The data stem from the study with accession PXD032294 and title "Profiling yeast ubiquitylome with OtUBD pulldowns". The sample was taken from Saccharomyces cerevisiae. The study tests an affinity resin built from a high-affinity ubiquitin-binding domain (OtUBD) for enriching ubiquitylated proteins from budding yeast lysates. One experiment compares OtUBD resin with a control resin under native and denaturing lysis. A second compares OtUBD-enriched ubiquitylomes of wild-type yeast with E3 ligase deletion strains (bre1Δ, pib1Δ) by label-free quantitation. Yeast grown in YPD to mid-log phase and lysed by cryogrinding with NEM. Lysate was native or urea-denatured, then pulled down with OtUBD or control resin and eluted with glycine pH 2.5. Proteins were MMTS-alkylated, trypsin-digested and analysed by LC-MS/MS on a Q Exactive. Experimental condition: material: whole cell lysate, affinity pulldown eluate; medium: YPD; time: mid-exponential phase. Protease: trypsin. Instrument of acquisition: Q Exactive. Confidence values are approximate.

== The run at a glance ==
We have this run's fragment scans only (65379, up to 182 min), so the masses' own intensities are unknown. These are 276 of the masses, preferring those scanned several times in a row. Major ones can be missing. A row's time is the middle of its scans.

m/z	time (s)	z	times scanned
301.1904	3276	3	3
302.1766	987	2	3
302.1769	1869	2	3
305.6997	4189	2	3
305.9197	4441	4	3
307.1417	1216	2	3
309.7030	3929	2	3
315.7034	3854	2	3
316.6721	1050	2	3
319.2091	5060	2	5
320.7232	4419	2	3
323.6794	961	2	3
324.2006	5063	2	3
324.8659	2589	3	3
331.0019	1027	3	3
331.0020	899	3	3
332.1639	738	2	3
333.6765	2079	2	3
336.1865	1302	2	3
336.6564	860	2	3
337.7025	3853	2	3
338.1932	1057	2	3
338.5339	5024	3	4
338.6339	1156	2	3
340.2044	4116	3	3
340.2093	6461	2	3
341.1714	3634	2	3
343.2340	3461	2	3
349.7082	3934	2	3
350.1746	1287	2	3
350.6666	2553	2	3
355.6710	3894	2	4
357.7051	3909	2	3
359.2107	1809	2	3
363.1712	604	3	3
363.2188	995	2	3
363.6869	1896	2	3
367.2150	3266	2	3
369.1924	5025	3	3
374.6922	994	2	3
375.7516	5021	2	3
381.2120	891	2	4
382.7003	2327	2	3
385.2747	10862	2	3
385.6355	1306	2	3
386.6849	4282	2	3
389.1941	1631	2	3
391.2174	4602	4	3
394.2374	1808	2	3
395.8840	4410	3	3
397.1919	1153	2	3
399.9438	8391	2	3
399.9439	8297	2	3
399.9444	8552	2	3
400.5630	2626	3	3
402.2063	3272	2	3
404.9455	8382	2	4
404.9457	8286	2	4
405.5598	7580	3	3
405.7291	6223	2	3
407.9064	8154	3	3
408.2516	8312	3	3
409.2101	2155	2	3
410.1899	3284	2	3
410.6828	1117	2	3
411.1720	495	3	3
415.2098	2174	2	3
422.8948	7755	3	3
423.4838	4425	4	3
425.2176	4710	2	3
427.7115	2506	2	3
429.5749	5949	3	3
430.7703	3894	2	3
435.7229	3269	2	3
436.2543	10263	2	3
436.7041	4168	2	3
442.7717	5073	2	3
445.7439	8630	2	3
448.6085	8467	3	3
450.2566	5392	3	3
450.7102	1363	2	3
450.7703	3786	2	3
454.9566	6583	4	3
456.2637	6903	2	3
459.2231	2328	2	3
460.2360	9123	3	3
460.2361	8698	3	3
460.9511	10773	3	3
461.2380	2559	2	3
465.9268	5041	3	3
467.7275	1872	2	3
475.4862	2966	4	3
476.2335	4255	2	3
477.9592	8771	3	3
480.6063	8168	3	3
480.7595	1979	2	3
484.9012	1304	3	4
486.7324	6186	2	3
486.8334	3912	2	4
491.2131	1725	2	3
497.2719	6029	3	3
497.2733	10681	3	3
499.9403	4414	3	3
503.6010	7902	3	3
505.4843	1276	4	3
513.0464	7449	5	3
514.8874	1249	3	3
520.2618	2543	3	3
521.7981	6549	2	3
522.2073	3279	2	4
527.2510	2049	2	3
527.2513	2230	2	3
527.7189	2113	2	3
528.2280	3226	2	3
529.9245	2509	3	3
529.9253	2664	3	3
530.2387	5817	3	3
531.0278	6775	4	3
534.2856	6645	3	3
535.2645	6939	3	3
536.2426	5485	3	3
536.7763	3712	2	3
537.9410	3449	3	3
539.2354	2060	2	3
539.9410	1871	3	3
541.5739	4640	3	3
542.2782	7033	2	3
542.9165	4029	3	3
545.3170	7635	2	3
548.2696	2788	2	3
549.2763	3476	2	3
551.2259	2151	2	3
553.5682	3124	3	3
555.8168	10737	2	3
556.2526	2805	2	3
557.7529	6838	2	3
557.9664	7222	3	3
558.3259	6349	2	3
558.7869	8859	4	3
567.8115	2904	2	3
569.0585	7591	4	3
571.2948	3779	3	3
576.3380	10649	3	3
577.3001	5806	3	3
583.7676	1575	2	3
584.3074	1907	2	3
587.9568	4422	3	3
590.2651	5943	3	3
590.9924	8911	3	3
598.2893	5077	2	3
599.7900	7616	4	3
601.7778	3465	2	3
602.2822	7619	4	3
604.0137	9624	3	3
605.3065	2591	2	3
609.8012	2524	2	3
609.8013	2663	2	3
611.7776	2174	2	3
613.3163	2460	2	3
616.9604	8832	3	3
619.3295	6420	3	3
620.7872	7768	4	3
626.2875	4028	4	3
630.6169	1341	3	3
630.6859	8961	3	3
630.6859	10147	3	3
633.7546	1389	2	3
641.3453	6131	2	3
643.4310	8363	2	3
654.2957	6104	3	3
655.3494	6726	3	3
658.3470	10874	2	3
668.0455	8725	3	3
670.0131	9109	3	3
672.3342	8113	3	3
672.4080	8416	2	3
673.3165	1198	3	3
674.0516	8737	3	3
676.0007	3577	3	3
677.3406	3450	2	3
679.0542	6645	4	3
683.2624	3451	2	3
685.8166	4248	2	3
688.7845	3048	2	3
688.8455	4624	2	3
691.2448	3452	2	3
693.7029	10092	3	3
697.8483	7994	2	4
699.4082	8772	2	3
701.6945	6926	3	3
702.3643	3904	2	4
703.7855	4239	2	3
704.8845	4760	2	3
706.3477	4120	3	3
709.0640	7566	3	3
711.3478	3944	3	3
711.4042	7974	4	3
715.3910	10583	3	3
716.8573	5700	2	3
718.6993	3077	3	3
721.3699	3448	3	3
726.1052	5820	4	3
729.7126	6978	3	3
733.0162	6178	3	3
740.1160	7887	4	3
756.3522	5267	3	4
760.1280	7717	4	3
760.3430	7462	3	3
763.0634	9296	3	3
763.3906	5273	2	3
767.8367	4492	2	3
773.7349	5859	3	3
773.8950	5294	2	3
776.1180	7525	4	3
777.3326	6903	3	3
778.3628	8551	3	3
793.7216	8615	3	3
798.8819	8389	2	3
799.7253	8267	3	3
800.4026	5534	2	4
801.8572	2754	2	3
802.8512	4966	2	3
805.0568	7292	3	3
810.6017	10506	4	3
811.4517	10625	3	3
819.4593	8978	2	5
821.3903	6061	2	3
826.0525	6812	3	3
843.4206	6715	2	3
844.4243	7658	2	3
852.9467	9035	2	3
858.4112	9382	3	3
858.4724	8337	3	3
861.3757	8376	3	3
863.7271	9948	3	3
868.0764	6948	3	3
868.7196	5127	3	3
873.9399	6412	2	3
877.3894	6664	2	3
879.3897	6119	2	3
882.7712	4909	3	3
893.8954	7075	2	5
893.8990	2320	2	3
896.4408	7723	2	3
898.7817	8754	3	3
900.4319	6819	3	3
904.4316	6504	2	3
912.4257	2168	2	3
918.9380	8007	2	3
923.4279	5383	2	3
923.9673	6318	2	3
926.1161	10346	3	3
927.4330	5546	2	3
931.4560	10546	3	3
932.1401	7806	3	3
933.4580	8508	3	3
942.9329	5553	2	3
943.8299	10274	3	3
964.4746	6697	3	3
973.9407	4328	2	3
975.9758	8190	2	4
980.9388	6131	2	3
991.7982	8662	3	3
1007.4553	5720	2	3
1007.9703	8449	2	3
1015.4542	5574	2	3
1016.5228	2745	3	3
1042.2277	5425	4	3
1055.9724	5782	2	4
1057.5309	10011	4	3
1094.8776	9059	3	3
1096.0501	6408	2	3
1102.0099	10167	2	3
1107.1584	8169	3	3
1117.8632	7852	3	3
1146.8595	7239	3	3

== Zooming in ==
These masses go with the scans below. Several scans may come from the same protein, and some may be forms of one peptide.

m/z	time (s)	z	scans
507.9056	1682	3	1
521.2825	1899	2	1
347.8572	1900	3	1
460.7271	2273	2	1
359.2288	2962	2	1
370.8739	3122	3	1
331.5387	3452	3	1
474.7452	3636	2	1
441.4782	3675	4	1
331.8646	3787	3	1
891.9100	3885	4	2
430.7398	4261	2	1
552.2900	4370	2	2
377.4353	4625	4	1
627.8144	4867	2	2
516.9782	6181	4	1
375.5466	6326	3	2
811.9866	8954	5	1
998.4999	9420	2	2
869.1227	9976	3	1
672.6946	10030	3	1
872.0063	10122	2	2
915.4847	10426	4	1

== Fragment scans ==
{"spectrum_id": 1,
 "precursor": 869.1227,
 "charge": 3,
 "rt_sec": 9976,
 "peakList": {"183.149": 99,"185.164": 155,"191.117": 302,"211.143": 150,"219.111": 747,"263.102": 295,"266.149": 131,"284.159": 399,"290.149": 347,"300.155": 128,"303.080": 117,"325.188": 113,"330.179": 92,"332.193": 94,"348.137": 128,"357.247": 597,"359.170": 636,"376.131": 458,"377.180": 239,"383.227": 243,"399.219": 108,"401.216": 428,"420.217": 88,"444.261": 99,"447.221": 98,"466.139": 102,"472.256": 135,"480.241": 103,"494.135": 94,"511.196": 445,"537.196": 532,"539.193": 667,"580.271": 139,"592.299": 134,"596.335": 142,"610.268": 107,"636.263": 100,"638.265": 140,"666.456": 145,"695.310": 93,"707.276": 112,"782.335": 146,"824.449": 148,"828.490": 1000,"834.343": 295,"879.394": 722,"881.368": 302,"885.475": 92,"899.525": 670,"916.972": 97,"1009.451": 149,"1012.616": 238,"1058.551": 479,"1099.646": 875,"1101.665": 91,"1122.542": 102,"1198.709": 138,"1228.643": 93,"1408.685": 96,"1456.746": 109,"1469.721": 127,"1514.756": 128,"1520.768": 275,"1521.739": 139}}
Peak assignments: 332.193 (y3), 580.271 (y5), 695.310 (y6), 881.368 (y8), 1009.451 (y9), 1122.542 (y10), 1520.768 (y14), 916.972 (y17++), 1058.551 (y20++), 219.111 (b2), 290.149 (b3), 377.180 (b4), 1228.643 (y12-CH4SO), 359.170 (b4-H2O), 472.256 (b5-H2O), 191.117 (a2), 266.149 (int(PSV-H2O)), 284.159 (int(PSV)), 300.155 (int(LDA)), 383.227 (int(PSVV)), 399.219 (int(VLDA)), 596.335 (int(PSVVNV))
Proposed sequence: FAASIPSVVNVLDAVIKADDTM[Oxidation]NAK - 0.99

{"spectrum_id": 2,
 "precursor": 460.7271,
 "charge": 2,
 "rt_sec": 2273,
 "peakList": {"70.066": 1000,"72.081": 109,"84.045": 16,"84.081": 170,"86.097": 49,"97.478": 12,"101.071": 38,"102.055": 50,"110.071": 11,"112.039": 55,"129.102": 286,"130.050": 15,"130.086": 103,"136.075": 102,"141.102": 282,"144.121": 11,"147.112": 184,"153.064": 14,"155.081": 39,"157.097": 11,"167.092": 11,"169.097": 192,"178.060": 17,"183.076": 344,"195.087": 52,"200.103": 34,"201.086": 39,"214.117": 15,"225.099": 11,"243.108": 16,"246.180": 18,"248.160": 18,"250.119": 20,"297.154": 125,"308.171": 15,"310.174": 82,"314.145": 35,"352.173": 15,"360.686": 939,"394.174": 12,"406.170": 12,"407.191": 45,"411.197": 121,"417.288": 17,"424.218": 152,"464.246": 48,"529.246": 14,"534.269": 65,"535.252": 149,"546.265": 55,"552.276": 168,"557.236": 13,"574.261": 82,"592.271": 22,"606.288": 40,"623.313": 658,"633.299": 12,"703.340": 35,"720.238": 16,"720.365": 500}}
Peak assignments: 147.112 (y1), 310.174 (y2), 424.218 (y3), 552.276 (y4), 623.313 (y5), 720.365 (y6), 360.686 (y6++), 130.050 (b1), 201.086 (b2), 129.102 (y1-H2O), 130.086 (y1-NH3), 407.191 (y3-NH3), 534.269 (y4-H2O), 535.252 (y4-NH3), 606.288 (y5-NH3), 703.340 (y6-NH3), 352.173 (y6-NH3++), 183.076 (b2-H2O), 102.055 (a1), 141.102 (int(AP-CO)), 169.097 (int(AP)), 200.103 (int(AQ)), 243.108 (int(QN)), 297.154 (int(PAQ)), 314.145 (int(AQN)), 406.170 (int(QNY)), 411.197 (int(PAQN)), 574.261 (int(PAQNY)), 70.066 (Imm-P), 84.045 (Imm-Q-NH3), 84.081 (Imm-K-NH3), 101.071 (Imm-Q), 136.075 (Imm-Y)
Proposed sequence: [Acetyl]-SAPAQNYK - 0.99

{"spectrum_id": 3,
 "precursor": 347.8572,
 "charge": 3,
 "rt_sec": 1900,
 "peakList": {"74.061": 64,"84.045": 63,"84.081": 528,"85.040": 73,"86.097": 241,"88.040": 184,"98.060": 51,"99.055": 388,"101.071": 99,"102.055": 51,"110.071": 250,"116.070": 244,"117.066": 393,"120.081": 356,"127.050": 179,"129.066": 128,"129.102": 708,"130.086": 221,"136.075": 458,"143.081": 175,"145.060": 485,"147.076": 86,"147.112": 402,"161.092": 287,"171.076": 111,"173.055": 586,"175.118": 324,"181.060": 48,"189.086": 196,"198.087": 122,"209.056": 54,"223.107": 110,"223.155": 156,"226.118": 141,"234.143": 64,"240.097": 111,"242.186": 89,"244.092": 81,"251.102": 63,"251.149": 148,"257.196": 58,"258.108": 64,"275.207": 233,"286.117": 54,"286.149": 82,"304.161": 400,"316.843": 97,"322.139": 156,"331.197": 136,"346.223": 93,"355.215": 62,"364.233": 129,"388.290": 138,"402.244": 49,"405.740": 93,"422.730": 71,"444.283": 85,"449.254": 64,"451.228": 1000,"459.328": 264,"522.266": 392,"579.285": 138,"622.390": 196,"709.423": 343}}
Peak assignments: 147.112 (y1), 74.061 (y1++), 275.207 (y2), 388.290 (y3), 459.328 (y4), 622.390 (y5), 709.423 (y6), 355.215 (y6++), 405.740 (y7++), 449.254 (y8++), 145.060 (b2), 129.102 (y1-H2O), 130.086 (y1-NH3), 257.196 (y2-H2O), 127.050 (b2-H2O), 117.066 (a2), 322.139 (int(SYA)), 84.081 (Imm-K-NH3), 86.097 (Imm-L/I), 136.075 (Imm-Y)
Proposed sequence: GSSTSYAIKK - 0.99

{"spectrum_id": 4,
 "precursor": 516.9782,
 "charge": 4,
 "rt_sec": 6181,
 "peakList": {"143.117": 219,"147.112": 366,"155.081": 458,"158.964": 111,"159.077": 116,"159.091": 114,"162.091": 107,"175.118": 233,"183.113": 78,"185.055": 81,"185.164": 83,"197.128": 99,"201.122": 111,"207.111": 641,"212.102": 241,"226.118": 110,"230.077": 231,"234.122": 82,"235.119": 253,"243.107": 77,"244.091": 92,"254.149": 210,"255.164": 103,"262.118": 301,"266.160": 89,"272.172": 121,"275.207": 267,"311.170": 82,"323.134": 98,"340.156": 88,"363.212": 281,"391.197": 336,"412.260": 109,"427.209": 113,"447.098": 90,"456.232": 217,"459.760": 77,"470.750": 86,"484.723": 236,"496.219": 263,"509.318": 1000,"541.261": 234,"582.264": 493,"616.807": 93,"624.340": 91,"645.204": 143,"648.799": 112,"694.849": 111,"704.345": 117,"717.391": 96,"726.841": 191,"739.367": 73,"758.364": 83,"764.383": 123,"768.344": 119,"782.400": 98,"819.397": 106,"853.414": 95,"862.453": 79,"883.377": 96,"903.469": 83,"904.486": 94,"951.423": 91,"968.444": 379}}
Peak assignments: 147.112 (y1), 275.207 (y2), 412.260 (y3), 509.318 (y4), 255.164 (y4++), 624.340 (y5), 739.367 (y6), 853.414 (y7), 427.209 (y7++), 968.444 (y8), 484.723 (y8++), 541.261 (y9++), 496.219 (b4), 645.204 (b5), 951.423 (y8-NH3), 207.111 (a2), 363.212 (int(PHK))
Proposed sequence: FSFNC[Methylthio]PNQIDNDDPHKK - 0.99

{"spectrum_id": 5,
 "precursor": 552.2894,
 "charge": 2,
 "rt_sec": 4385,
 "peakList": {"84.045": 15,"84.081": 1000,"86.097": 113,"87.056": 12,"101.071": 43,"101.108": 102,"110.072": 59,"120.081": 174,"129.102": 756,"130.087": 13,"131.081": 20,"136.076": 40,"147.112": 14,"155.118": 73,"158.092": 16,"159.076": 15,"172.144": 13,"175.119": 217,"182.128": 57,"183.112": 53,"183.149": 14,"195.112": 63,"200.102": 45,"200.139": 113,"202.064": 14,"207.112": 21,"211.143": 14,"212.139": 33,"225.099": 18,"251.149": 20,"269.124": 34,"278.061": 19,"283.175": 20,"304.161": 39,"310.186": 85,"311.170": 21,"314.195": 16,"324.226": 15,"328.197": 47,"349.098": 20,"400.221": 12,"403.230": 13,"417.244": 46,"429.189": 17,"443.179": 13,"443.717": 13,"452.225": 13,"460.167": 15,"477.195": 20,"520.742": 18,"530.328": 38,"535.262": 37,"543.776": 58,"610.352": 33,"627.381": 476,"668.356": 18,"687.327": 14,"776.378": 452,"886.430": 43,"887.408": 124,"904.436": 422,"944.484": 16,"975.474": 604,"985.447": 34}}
Peak assignments: 175.119 (y1), 304.161 (y2), 417.244 (y3), 530.328 (y4), 627.381 (y5), 314.195 (y5++), 776.378 (y6), 904.436 (y7), 975.474 (y8), 200.139 (b2), 328.197 (b3), 477.195 (b4), 687.327 (b6), 158.092 (y1-NH3), 400.221 (y3-NH3), 610.352 (y5-NH3), 886.430 (y7-H2O), 887.408 (y7-NH3), 443.717 (y7-H2O++), 182.128 (b2-H2O), 183.112 (b2-NH3), 310.186 (b3-H2O), 311.170 (b3-NH3), 460.167 (b4-NH3), 101.108 (a1), 172.144 (a2), 543.776 (prec-NH3++), 183.149 (int(PI-CO)), 200.102 (int(AQ)), 211.143 (int(PI)), 278.061 (int(QC[Methylthio])), 324.226 (int(PII)), 349.098 (int(AQC[Methylthio])), 84.045 (Imm-E-H2O), 84.081 (Imm-K-NH3), 86.097 (Imm-L/I), 101.071 (Imm-Q)
Proposed sequence: KAQC[Methylthio]PIIER - 0.99

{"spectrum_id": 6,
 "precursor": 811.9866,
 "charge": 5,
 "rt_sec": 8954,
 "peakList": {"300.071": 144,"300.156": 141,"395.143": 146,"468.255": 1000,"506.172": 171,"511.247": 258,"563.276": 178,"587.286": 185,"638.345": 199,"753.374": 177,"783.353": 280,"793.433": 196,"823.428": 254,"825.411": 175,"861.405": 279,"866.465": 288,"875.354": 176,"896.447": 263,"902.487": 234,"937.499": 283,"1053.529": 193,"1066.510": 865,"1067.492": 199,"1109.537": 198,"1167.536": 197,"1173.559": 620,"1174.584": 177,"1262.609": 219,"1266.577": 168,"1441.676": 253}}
Peak assignments: no ion series assigned
Proposed sequence: not identified

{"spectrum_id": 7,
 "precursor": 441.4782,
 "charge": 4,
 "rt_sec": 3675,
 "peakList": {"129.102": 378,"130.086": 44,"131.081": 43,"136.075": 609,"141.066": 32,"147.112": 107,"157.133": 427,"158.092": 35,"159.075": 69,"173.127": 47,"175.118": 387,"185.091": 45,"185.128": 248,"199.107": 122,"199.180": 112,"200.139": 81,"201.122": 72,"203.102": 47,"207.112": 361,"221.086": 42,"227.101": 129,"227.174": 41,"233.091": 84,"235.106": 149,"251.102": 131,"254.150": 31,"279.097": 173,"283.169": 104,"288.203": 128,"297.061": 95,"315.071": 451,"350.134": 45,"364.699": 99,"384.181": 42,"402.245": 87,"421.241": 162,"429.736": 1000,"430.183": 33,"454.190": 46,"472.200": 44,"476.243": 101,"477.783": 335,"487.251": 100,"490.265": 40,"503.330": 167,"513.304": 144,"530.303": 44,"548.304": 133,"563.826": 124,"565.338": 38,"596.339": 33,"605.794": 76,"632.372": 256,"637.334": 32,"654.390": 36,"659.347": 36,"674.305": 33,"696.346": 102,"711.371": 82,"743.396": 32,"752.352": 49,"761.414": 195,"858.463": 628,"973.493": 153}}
Peak assignments: 175.118 (y1), 283.169 (y4++), 364.699 (y5++), 421.241 (y6++), 477.783 (y7++), 513.304 (y8++), 563.826 (y9++), 159.075 (b2), 158.092 (y1-NH3), 548.304 (y4-NH3), 711.371 (y5-NH3), 141.066 (b2-H2O), 472.200 (b5-H2O), 131.081 (a2), 350.134 (int(TM[Oxidation]T)), 136.075 (Imm-Y)
Proposed sequence: TGTETM[Oxidation]TALLYPHRR - 0.99

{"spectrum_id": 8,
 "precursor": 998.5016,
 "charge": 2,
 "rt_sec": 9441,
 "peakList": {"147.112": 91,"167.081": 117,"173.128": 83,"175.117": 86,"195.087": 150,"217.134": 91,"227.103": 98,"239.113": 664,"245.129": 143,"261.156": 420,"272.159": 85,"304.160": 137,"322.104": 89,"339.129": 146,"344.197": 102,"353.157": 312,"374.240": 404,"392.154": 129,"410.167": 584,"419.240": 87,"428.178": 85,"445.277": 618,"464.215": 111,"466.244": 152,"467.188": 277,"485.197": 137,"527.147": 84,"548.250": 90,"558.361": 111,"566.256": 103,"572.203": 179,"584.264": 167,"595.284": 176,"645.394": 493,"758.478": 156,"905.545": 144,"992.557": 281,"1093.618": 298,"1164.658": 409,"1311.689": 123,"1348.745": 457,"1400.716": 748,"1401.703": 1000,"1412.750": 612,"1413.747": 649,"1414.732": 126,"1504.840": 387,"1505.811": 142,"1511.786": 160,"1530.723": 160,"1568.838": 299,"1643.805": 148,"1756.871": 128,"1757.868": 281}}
Peak assignments: 147.112 (y1), 261.156 (y2), 374.240 (y3), 445.277 (y4), 558.361 (y5), 645.394 (y6), 758.478 (y7), 905.545 (y8), 1093.618 (y10), 1164.658 (y11), 1311.689 (y12), 1412.750 (y13), 1568.838 (y15), 428.178 (b5), 485.197 (b6), 584.264 (b7), 1348.745 (y13-CH4SO), 1504.840 (y15-CH4SO), 339.129 (b4-H2O), 410.167 (b5-H2O), 467.188 (b6-H2O), 566.256 (b7-H2O), 272.159 (int(SLA)), 1413.747 (y13 M+1)
Proposed sequence: DGPSAGVTM[Oxidation]ATSFLSLALNK - 0.99

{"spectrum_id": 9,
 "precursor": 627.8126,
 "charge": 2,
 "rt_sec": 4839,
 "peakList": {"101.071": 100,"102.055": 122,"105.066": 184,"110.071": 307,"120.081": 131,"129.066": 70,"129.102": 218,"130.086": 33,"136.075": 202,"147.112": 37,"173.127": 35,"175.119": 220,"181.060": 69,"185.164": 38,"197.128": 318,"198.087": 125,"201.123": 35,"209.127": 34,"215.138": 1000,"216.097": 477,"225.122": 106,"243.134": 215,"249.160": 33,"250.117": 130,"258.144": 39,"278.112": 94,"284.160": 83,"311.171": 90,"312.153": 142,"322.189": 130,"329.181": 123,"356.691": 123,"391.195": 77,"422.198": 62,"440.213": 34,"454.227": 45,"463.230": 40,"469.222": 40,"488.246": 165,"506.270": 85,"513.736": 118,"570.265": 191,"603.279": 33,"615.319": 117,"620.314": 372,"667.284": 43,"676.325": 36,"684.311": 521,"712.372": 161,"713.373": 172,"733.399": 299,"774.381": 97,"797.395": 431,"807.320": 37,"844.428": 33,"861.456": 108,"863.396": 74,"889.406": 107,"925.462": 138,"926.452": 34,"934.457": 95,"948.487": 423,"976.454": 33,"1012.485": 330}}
Peak assignments: 175.119 (y1), 322.189 (y2), 469.222 (y3), 570.265 (y4), 684.311 (y5), 797.395 (y6), 925.462 (y7), 463.230 (y7++), 1012.485 (y8), 243.134 (b2), 506.270 (y4-CH4SO), 620.314 (y5-CH4SO), 667.284 (y5-NH3), 733.399 (y6-CH4SO), 861.456 (y7-CH4SO), 454.227 (y7-H2O++), 948.487 (y8-CH4SO), 225.122 (b2-H2O), 312.153 (b3-H2O), 440.213 (b4-H2O), 102.055 (a1), 215.138 (a2), 173.127 (int(IS-CO)), 198.087 (int(SQ-H2O)), 201.123 (int(IS)), 216.097 (int(SQ)), 311.171 (int(ISQ-H2O)), 329.181 (int(ISQ)), 101.071 (Imm-Q), 120.081 (Imm-F)
Proposed sequence: EISQLNTM[Oxidation]FR - 0.99

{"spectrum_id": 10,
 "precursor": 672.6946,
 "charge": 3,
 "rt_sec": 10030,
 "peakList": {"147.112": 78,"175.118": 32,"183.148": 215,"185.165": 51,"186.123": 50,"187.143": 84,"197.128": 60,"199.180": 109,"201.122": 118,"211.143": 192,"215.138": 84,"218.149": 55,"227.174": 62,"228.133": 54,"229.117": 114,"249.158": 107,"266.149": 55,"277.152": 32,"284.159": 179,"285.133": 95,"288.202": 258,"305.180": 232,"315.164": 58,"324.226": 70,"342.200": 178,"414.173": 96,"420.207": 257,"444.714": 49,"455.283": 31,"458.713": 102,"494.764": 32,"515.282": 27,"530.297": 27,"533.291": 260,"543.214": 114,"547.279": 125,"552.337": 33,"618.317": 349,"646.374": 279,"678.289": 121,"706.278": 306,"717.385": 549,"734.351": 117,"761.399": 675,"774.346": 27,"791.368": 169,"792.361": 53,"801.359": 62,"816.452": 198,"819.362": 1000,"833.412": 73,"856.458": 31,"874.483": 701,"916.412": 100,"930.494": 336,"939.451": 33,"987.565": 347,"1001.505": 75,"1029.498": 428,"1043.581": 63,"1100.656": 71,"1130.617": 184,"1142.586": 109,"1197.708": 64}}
Peak assignments: 147.112 (y1), 218.149 (y2), 305.180 (y3), 420.207 (y4), 533.291 (y5), 646.374 (y6), 761.399 (y7), 874.483 (y8), 987.565 (y9), 1100.656 (y10), 1197.708 (y11), 285.133 (b2), 414.173 (b3), 543.214 (b4), 706.278 (b5), 819.362 (b6), 916.412 (b7), 458.713 (b7++), 1029.498 (b8), 1142.586 (b9), 201.122 (y2-NH3), 515.282 (y5-H2O), 801.359 (b6-H2O), 678.289 (a5), 791.368 (a6), 1001.505 (a8), 183.148 (int(LP-CO)), 199.180 (int(LI-CO)), 211.143 (int(LP)), 227.174 (int(LI)), 229.117 (int(ID)), 249.158 (int(YL-CO)), 277.152 (int(YL)), 324.226 (int(LPL)), 342.200 (int(IID)), 455.283 (int(LIID)), 552.337 (int(PLIID))
Proposed sequence: FHEEYLPLIIDIIDSAK - 0.99

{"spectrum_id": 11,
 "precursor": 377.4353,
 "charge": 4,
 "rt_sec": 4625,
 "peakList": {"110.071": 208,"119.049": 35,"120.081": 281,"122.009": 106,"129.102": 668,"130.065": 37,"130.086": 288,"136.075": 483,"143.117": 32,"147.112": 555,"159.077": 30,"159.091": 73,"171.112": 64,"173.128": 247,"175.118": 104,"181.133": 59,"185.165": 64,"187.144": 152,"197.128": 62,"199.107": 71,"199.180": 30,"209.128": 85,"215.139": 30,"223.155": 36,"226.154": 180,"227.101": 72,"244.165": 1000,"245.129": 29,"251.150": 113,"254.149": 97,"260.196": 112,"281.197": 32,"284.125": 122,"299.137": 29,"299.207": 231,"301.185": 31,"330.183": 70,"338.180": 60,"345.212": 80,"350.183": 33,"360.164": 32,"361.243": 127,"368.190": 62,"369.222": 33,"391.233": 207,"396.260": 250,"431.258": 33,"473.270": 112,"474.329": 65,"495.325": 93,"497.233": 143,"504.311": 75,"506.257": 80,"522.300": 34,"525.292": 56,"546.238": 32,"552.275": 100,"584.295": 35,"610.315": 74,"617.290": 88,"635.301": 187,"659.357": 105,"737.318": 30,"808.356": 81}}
Peak assignments: 147.112 (y1), 244.165 (y2), 345.212 (y3), 473.270 (y5), 350.183 (y7++), 159.077 (b2), 522.300 (b5), 659.357 (b6), 330.183 (b6++), 808.356 (b7), 546.238 (b10++), 129.102 (y1-H2O), 130.086 (y1-NH3), 226.154 (y2-H2O), 254.149 (b3-H2O), 284.125 (int(PEG)), 338.180 (int(SIH)), 110.071 (Imm-H)
Proposed sequence: ASIHLHC[Methylthio]PEGATPK - 0.99

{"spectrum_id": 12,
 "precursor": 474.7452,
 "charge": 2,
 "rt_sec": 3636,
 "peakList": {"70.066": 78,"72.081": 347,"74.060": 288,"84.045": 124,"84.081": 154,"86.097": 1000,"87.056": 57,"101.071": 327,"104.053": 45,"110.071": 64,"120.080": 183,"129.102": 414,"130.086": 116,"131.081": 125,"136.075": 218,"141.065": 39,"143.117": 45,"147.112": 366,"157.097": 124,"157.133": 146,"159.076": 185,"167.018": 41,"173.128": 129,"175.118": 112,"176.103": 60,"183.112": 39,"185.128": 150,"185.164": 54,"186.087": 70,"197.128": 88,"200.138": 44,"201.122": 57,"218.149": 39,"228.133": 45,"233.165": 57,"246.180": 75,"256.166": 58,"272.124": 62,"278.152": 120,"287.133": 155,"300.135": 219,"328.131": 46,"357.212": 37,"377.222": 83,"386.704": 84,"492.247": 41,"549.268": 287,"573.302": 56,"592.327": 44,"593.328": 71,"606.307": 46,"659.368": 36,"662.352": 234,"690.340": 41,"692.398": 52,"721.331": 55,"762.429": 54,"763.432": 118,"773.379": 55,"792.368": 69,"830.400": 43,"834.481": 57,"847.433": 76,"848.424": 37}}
Peak assignments: 147.112 (y1), 278.152 (y2), 377.222 (y3), 492.247 (y4), 549.268 (y5), 662.352 (y6), 847.433 (y8), 159.076 (b2), 287.133 (b3), 129.102 (y1-H2O), 130.086 (y1-NH3), 773.379 (y7-NH3), 386.704 (y7-H2O++), 830.400 (y8-NH3), 141.065 (b2-H2O), 74.060 (a1), 131.081 (a2), 186.087 (int(GQ)), 272.124 (int(GDV)), 72.081 (Imm-V), 84.045 (Imm-Q-NH3), 84.081 (Imm-K-NH3), 86.097 (Imm-L/I), 101.071 (Imm-Q), 104.053 (Imm-M)
Proposed sequence: TGQLGDVMK - 0.99

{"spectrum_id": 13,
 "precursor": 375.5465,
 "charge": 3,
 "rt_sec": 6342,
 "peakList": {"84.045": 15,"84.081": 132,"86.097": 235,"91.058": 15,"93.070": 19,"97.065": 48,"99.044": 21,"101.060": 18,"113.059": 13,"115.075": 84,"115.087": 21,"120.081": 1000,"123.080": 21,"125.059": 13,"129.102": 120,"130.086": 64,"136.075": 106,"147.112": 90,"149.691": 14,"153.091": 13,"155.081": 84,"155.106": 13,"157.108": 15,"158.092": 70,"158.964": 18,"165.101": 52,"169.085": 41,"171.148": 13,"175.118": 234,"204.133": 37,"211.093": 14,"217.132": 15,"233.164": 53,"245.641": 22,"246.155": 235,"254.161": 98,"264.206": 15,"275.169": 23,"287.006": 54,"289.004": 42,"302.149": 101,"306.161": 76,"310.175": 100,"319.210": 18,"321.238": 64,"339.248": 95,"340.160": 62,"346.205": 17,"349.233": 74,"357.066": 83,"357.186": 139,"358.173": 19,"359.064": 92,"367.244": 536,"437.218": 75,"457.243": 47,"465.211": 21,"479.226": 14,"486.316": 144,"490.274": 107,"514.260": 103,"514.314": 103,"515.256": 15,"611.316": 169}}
Peak assignments: 147.112 (y1), 310.175 (y2), 457.243 (y3), 514.260 (y4), 611.316 (y5), 306.161 (y5++), 254.161 (b2), 367.244 (b3), 514.314 (b4), 129.102 (y1-H2O), 130.086 (y1-NH3), 349.233 (b3-H2O), 175.118 (b3-H2O++), 339.248 (a3), 486.316 (a4), 155.081 (int(PG)), 302.149 (int(FPG)), 465.211 (int(PGFY)), 84.081 (Imm-K-NH3), 86.097 (Imm-L/I), 120.081 (Imm-F), 136.075 (Imm-Y)
Proposed sequence: RPLFPGFYK - 0.99

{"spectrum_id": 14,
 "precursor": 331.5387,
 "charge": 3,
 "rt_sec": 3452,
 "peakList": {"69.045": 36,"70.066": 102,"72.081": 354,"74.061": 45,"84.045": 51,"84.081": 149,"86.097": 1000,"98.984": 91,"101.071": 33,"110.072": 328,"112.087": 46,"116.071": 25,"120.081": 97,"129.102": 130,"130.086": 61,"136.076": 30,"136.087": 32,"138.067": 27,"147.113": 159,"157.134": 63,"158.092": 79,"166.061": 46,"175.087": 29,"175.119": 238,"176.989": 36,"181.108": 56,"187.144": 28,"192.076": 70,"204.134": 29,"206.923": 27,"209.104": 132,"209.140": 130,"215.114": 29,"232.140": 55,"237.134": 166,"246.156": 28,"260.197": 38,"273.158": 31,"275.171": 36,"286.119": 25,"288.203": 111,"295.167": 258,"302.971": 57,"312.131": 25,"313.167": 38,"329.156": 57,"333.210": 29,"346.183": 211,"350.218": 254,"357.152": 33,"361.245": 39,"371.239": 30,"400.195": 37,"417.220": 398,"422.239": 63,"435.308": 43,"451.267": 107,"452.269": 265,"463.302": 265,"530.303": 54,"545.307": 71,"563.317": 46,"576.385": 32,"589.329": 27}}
Peak assignments: 175.119 (y1), 232.140 (y2), 346.183 (y3), 417.220 (y4), 530.303 (y5), 237.134 (b2), 350.218 (b3), 463.302 (b4), 576.385 (b5), 158.092 (y1-NH3), 215.114 (y2-NH3), 329.156 (y3-NH3), 400.195 (y4-NH3), 209.140 (a2), 435.308 (a4), 72.081 (Imm-V), 86.097 (Imm-L/I), 110.072 (Imm-H), 112.087 (Imm-R-NH3)
Proposed sequence: HVILLANGR - 0.99

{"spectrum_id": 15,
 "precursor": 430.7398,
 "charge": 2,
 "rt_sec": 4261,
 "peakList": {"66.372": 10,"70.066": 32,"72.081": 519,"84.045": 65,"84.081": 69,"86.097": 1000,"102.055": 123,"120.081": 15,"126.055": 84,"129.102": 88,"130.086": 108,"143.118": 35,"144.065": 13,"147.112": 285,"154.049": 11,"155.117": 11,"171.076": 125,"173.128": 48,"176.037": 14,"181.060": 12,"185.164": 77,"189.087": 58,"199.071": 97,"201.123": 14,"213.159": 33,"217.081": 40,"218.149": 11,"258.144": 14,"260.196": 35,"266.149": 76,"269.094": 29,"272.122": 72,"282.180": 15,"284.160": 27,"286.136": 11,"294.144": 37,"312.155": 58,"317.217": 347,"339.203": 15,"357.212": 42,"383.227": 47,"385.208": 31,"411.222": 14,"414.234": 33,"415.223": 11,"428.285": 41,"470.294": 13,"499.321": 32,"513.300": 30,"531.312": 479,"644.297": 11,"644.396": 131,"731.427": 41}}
Peak assignments: 147.112 (y1), 260.196 (y2), 317.217 (y3), 531.312 (y5), 644.396 (y6), 731.427 (y7), 217.081 (b2), 129.102 (y1-H2O), 130.086 (y1-NH3), 414.234 (y4-H2O), 513.300 (y5-H2O), 357.212 (y7-H2O++), 199.071 (b2-H2O), 312.155 (b3-H2O), 411.222 (b4-H2O), 102.055 (a1), 189.087 (a2), 173.128 (int(SL-CO)), 185.164 (int(LV-CO)), 201.123 (int(SL)), 213.159 (int(LV)), 272.122 (int(VDG)), 385.208 (int(LVDG)), 72.081 (Imm-V), 84.045 (Imm-E-H2O), 84.081 (Imm-K-NH3), 86.097 (Imm-L/I)
Proposed sequence: ESLVDGIK - 0.99

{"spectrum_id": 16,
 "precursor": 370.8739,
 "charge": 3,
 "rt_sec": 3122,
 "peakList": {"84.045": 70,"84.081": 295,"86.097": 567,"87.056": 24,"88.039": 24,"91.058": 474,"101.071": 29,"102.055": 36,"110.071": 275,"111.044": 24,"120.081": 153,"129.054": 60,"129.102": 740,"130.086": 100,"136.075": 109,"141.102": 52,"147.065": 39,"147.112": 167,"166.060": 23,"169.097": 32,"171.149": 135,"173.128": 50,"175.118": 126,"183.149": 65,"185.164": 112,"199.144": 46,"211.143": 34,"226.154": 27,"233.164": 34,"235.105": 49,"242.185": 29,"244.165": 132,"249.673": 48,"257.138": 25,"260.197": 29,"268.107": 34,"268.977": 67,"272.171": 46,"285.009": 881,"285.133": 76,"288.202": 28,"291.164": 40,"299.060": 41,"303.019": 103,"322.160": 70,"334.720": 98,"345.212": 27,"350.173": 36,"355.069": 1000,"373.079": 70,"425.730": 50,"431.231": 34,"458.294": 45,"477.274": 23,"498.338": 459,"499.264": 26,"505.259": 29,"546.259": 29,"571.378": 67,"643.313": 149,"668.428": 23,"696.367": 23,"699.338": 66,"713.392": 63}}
Peak assignments: 147.112 (y1), 244.165 (y2), 713.392 (y6), 425.730 (y7++), 499.264 (y8++), 129.102 (y1-H2O), 130.086 (y1-NH3), 226.154 (y2-H2O), 696.367 (y6-NH3), 233.164 (a2), 84.045 (Imm-Q-NH3), 84.081 (Imm-K-NH3), 86.097 (Imm-L/I), 87.056 (Imm-N), 101.071 (Imm-Q), 110.071 (Imm-H), 120.081 (Imm-F)
Proposed sequence: LFHNLNQPK - 0.99

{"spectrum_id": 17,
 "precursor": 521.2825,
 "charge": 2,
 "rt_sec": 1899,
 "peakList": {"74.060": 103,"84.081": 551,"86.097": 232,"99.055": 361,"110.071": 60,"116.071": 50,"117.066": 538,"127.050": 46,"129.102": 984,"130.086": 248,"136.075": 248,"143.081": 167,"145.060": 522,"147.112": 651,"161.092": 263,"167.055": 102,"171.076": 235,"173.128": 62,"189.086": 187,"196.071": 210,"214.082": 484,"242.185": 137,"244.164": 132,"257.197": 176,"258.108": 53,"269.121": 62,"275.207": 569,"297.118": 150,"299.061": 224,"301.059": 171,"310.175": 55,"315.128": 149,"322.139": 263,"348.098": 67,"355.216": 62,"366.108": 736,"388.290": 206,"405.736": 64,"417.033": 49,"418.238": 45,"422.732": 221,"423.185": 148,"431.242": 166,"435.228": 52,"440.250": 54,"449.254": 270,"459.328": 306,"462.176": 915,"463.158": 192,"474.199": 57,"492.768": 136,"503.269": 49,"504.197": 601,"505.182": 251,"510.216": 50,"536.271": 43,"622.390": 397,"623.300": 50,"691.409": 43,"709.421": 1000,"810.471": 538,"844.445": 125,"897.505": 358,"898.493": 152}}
The same neutral mass as scan 3, in a different charge state and at about the same time. Recurring here: that scan's y2, y3, y4, y5, y6, y6++, y7++ and y8++.
Peak assignments: 147.112 (y1), 275.207 (y2), 388.290 (y3), 459.328 (y4), 622.390 (y5), 709.421 (y6), 355.216 (y6++), 810.471 (y7), 405.736 (y7++), 897.505 (y8), 449.254 (y8++), 492.768 (y9++), 145.060 (b2), 129.102 (y1-H2O), 130.086 (y1-NH3), 257.197 (y2-H2O), 691.409 (y6-H2O), 440.250 (y8-H2O++), 127.050 (b2-H2O), 214.082 (b3-H2O), 315.128 (b4-H2O), 117.066 (a2), 161.092 (int(ST-CO)), 171.076 (int(ST-H2O)), 189.086 (int(ST)), 242.185 (int(IK)), 322.139 (int(SYA)), 423.185 (int(TSYA)), 74.060 (Imm-T), 84.081 (Imm-K-NH3), 86.097 (Imm-L/I), 136.075 (Imm-Y)
Proposed sequence: GSSTSYAIKK - 0.99

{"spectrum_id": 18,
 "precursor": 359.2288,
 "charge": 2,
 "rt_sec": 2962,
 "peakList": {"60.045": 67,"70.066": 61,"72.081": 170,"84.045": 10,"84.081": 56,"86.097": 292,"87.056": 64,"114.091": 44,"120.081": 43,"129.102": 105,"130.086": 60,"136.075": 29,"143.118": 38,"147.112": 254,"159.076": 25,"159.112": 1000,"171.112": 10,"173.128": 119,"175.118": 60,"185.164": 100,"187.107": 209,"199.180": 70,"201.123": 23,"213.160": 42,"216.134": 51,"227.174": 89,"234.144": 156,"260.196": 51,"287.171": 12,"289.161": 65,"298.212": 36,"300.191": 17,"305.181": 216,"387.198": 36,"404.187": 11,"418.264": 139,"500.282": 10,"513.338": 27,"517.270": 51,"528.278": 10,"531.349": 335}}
Peak assignments: 147.112 (y1), 234.144 (y2), 305.181 (y3), 418.264 (y4), 531.349 (y5), 187.107 (b2), 300.191 (b3), 129.102 (y1-H2O), 130.086 (y1-NH3), 216.134 (y2-H2O), 287.171 (y3-H2O), 201.123 (y4-NH3++), 513.338 (y5-H2O), 60.045 (a1), 159.112 (a2), 159.076 (int(AS)), 185.164 (int(VL-CO)), 199.180 (int(LL-CO)), 213.160 (int(VL)), 227.174 (int(LL)), 298.212 (int(LLA)), 72.081 (Imm-V), 84.081 (Imm-K-NH3), 86.097 (Imm-L/I)
Proposed sequence: SVLLASK - 0.99

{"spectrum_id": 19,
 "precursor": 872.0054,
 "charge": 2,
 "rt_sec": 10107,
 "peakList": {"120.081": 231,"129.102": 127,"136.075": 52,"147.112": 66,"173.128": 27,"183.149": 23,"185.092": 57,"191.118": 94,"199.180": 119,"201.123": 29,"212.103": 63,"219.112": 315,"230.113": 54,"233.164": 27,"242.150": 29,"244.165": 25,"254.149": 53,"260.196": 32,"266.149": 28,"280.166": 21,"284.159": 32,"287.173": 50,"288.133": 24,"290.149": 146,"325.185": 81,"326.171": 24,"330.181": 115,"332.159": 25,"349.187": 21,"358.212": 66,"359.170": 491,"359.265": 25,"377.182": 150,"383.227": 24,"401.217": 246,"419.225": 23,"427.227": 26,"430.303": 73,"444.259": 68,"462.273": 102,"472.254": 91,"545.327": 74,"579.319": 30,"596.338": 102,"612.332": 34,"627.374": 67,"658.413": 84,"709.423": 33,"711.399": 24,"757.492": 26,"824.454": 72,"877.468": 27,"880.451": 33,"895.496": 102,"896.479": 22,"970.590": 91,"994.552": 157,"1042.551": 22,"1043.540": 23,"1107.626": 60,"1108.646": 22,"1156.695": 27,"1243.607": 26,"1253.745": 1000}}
Relative to scan 1, the neutral mass is about 862.35 Da lighter. The peaks in common include that scan's b2, b3 and b4. Moved by the same mass, divided by the ion's charge: that scan's y10 to 260.196 (y2 here), y14 to 658.413 (y6 here), y20++ to 627.374 (y12++ here).
Peak assignments: 147.112 (y1), 260.196 (y2), 359.265 (y3), 430.303 (y4), 545.327 (y5), 658.413 (y6), 970.590 (y9), 1156.695 (y11), 1253.745 (y12), 627.374 (y12++), 219.112 (b2), 290.149 (b3), 377.182 (b4), 129.102 (y1-H2O), 359.170 (b4-H2O), 472.254 (b5-H2O), 191.118 (a2), 349.187 (a4), 173.128 (int(SI-CO)), 185.092 (int(PS)), 201.123 (int(SI)), 212.103 (int(AAS-H2O)), 230.113 (int(AAS)), 266.149 (int(PSV-H2O)), 284.159 (int(PSV)), 383.227 (int(PSVV)), 596.338 (int(PSVVNV)), 120.081 (Imm-F)
Proposed sequence: FAASIPSVVNVLDAVIK - 0.99

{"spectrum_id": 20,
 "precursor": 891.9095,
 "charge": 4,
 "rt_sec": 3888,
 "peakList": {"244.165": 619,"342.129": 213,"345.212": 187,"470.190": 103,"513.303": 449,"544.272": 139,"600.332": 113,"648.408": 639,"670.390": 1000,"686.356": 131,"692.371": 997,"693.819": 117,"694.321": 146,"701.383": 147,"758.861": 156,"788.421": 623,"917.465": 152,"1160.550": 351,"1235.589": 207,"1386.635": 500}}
Peak assignments: 244.165 (y2), 345.212 (y3), 513.303 (y5), 600.332 (y6), 701.383 (y7), 788.421 (y8), 917.465 (y9), 1160.550 (y11), 1386.635 (y13), 693.819 (y13++), 544.272 (b5), 758.861 (b14-H2O++), 342.129 (int(PED)), 470.190 (int(PEDQ)), 694.321 (y13++ M+1)
Proposed sequence: SKEQAKDTDTETTVVEDANNPEDQESTSPATPK at M+2 - 0.75; else SKEQAKDTDTETTVVEDANN[Deamidated]PEDQESTSPATPK at M+1 - 0.10; else SKEQAKDTDTETTVVEDAN[Deamidated]NPEDQESTSPATPK at M+1 - 0.05

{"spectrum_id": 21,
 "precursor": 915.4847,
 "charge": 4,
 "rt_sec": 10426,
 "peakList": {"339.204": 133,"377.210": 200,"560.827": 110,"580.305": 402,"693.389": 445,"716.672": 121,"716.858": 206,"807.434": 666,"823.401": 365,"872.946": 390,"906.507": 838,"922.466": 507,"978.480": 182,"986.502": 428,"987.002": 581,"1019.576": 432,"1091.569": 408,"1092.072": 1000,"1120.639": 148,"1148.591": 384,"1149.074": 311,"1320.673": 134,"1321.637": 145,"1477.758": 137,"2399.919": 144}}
Peak assignments: 377.210 (y3), 823.401 (y15++), 872.946 (y16++), 922.466 (y17++), 986.502 (y18++), 1091.569 (y20++), 1148.591 (y21++), 1320.673 (y24++), 580.305 (b5), 693.389 (b6), 807.434 (b7), 906.507 (b8), 1019.576 (b9), 1120.639 (b10), 560.827 (b10++), 1477.758 (b13), 339.204 (int(PIQ)), 987.002 (y18++ M+1), 1092.072 (y20++ M+1)
Proposed sequence: HTLDIINVLTDQNPIQVVVDAITNTGPREDTTR - 0.90

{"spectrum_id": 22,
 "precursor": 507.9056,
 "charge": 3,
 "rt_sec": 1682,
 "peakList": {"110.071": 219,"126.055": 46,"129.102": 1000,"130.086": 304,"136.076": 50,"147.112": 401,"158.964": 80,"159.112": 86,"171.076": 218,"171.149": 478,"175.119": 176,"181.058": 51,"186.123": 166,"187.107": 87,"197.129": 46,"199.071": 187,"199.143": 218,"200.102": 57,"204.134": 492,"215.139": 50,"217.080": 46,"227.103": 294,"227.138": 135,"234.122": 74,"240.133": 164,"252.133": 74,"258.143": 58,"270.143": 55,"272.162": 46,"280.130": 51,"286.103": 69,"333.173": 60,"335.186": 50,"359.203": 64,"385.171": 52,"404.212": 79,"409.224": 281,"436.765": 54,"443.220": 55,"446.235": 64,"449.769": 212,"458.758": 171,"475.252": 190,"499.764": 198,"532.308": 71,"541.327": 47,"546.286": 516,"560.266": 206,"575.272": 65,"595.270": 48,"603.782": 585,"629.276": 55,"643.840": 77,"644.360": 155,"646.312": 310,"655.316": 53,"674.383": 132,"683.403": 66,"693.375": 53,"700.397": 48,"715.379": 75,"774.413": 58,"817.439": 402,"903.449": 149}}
Peak assignments: 147.112 (y1), 446.235 (y4), 575.272 (y5), 646.312 (y6), 774.413 (y7), 903.449 (y8), 560.266 (y10++), 603.782 (y11++), 217.080 (b2), 129.102 (y1-H2O), 130.086 (y1-NH3), 443.220 (y8-H2O++), 595.270 (y11-NH3++), 199.071 (b2-H2O), 385.171 (b4-H2O)
Proposed sequence: ESVSSEEKAENNAK - 0.99

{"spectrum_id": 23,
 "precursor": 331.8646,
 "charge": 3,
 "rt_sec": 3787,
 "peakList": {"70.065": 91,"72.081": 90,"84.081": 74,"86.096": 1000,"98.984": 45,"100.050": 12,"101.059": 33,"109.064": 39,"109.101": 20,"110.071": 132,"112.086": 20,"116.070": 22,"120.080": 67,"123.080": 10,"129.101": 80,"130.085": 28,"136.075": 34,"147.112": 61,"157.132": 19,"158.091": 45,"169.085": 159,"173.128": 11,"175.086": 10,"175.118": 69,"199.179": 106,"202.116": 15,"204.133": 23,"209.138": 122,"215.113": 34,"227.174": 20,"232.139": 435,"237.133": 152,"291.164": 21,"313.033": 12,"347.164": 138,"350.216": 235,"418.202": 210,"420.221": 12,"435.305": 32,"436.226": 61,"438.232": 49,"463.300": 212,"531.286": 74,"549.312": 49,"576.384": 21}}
Against scan 14, this peptide measures about 0.98 Da heavier. Shared peaks include that scan's b2, b3, b4, b5, y1 and y2. Shifted by that mass: that scan's y3 to 347.164, y4 to 418.202, y5 to 531.286.
Peak assignments: 175.118 (y1), 232.139 (y2), 347.164 (y3), 418.202 (y4), 531.286 (y5), 237.133 (b2), 350.216 (b3), 463.300 (b4), 576.384 (b5), 158.091 (y1-NH3), 215.113 (y2-NH3), 209.138 (a2), 435.305 (a4), 199.179 (int(IL-CO)), 227.174 (int(IL)), 72.081 (Imm-V), 86.096 (Imm-L/I), 110.071 (Imm-H), 112.086 (Imm-R-NH3)
Proposed sequence: HVILLAN[Deamidated]GR - 0.99

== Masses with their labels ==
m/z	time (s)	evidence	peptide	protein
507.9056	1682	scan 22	ESVSSEEKAENNAK	PIM1
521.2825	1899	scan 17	GSSTSYAIKK	RPS5
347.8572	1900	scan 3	GSSTSYAIKK	RPS5
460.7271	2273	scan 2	[Acetyl]-SAPAQNYK	SAH1
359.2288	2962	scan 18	SVLLASK	KAP123
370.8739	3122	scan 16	LFHNLNQPK	HOC1
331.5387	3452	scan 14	HVILLANGR	SAH1
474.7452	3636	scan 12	TGQLGDVMK	PIM1
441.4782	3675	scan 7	TGTETM[Oxidation]TALLYPHRR	PIM1
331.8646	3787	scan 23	HVILLAN[Deamidated]GR	SAH1
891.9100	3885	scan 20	SKEQAKDTDTETTVVEDANNPEDQESTSPATPK at M+2 (uncertain)	PIM1
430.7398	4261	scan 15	ESLVDGIK	SAH1
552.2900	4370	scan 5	KAQC[Methylthio]PIIER	RPS5
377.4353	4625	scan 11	ASIHLHC[Methylthio]PEGATPK	PIM1
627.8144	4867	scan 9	EISQLNTM[Oxidation]FR	PIM1
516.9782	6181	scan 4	FSFNC[Methylthio]PNQIDNDDPHKK	HOC1
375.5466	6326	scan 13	RPLFPGFYK	PIM1
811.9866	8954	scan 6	not assigned	-
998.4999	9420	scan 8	DGPSAGVTM[Oxidation]ATSFLSLALNK	PIM1
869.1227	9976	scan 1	FAASIPSVVNVLDAVIKADDTM[Oxidation]NAK	KAP123
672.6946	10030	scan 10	FHEEYLPLIIDIIDSAK	KAP123
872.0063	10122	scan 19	FAASIPSVVNVLDAVIK	KAP123
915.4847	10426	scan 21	HTLDIINVLTDQNPIQVVVDAITNTGPREDTTR	RPS5

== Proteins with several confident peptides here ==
- Scans 1, 10, 18 and 19: 4 peptides of Importin subunit beta-4 (KAP123, P40069). These scans cover residues 208-232, 435-451 and 719-725 of its 1113 residues.
- Scans 2, 14, 15 and 23: 3 peptides of Adenosylhomocysteinase (SAH1, P39954). These scans cover residues 2-9, 200-207 and 338-346 of its 449 residues.
- Scans 3, 5, 17 and 21: 3 peptides of Small ribosomal subunit protein uS7 (RPS5, P26783). These scans cover residues 84-92, 116-148 and 204-213 of its 225 residues.
- Scans 4 and 16: 2 peptides of Putative glycosyltransferase HOC1 (HOC1, P47124). These scans cover residues 340-348 and 359-375 of its 396 residues.
- Scans 7, 8, 9, 11, 12, 13, 20 and 22: 8 peptides of Lon protease homolog, mitochondrial (PIM1, P36775). These scans cover residues 190-198, 263-277, 293-325, 408-417, 857-870, 963-971 and 998-1031 of its 1133 residues.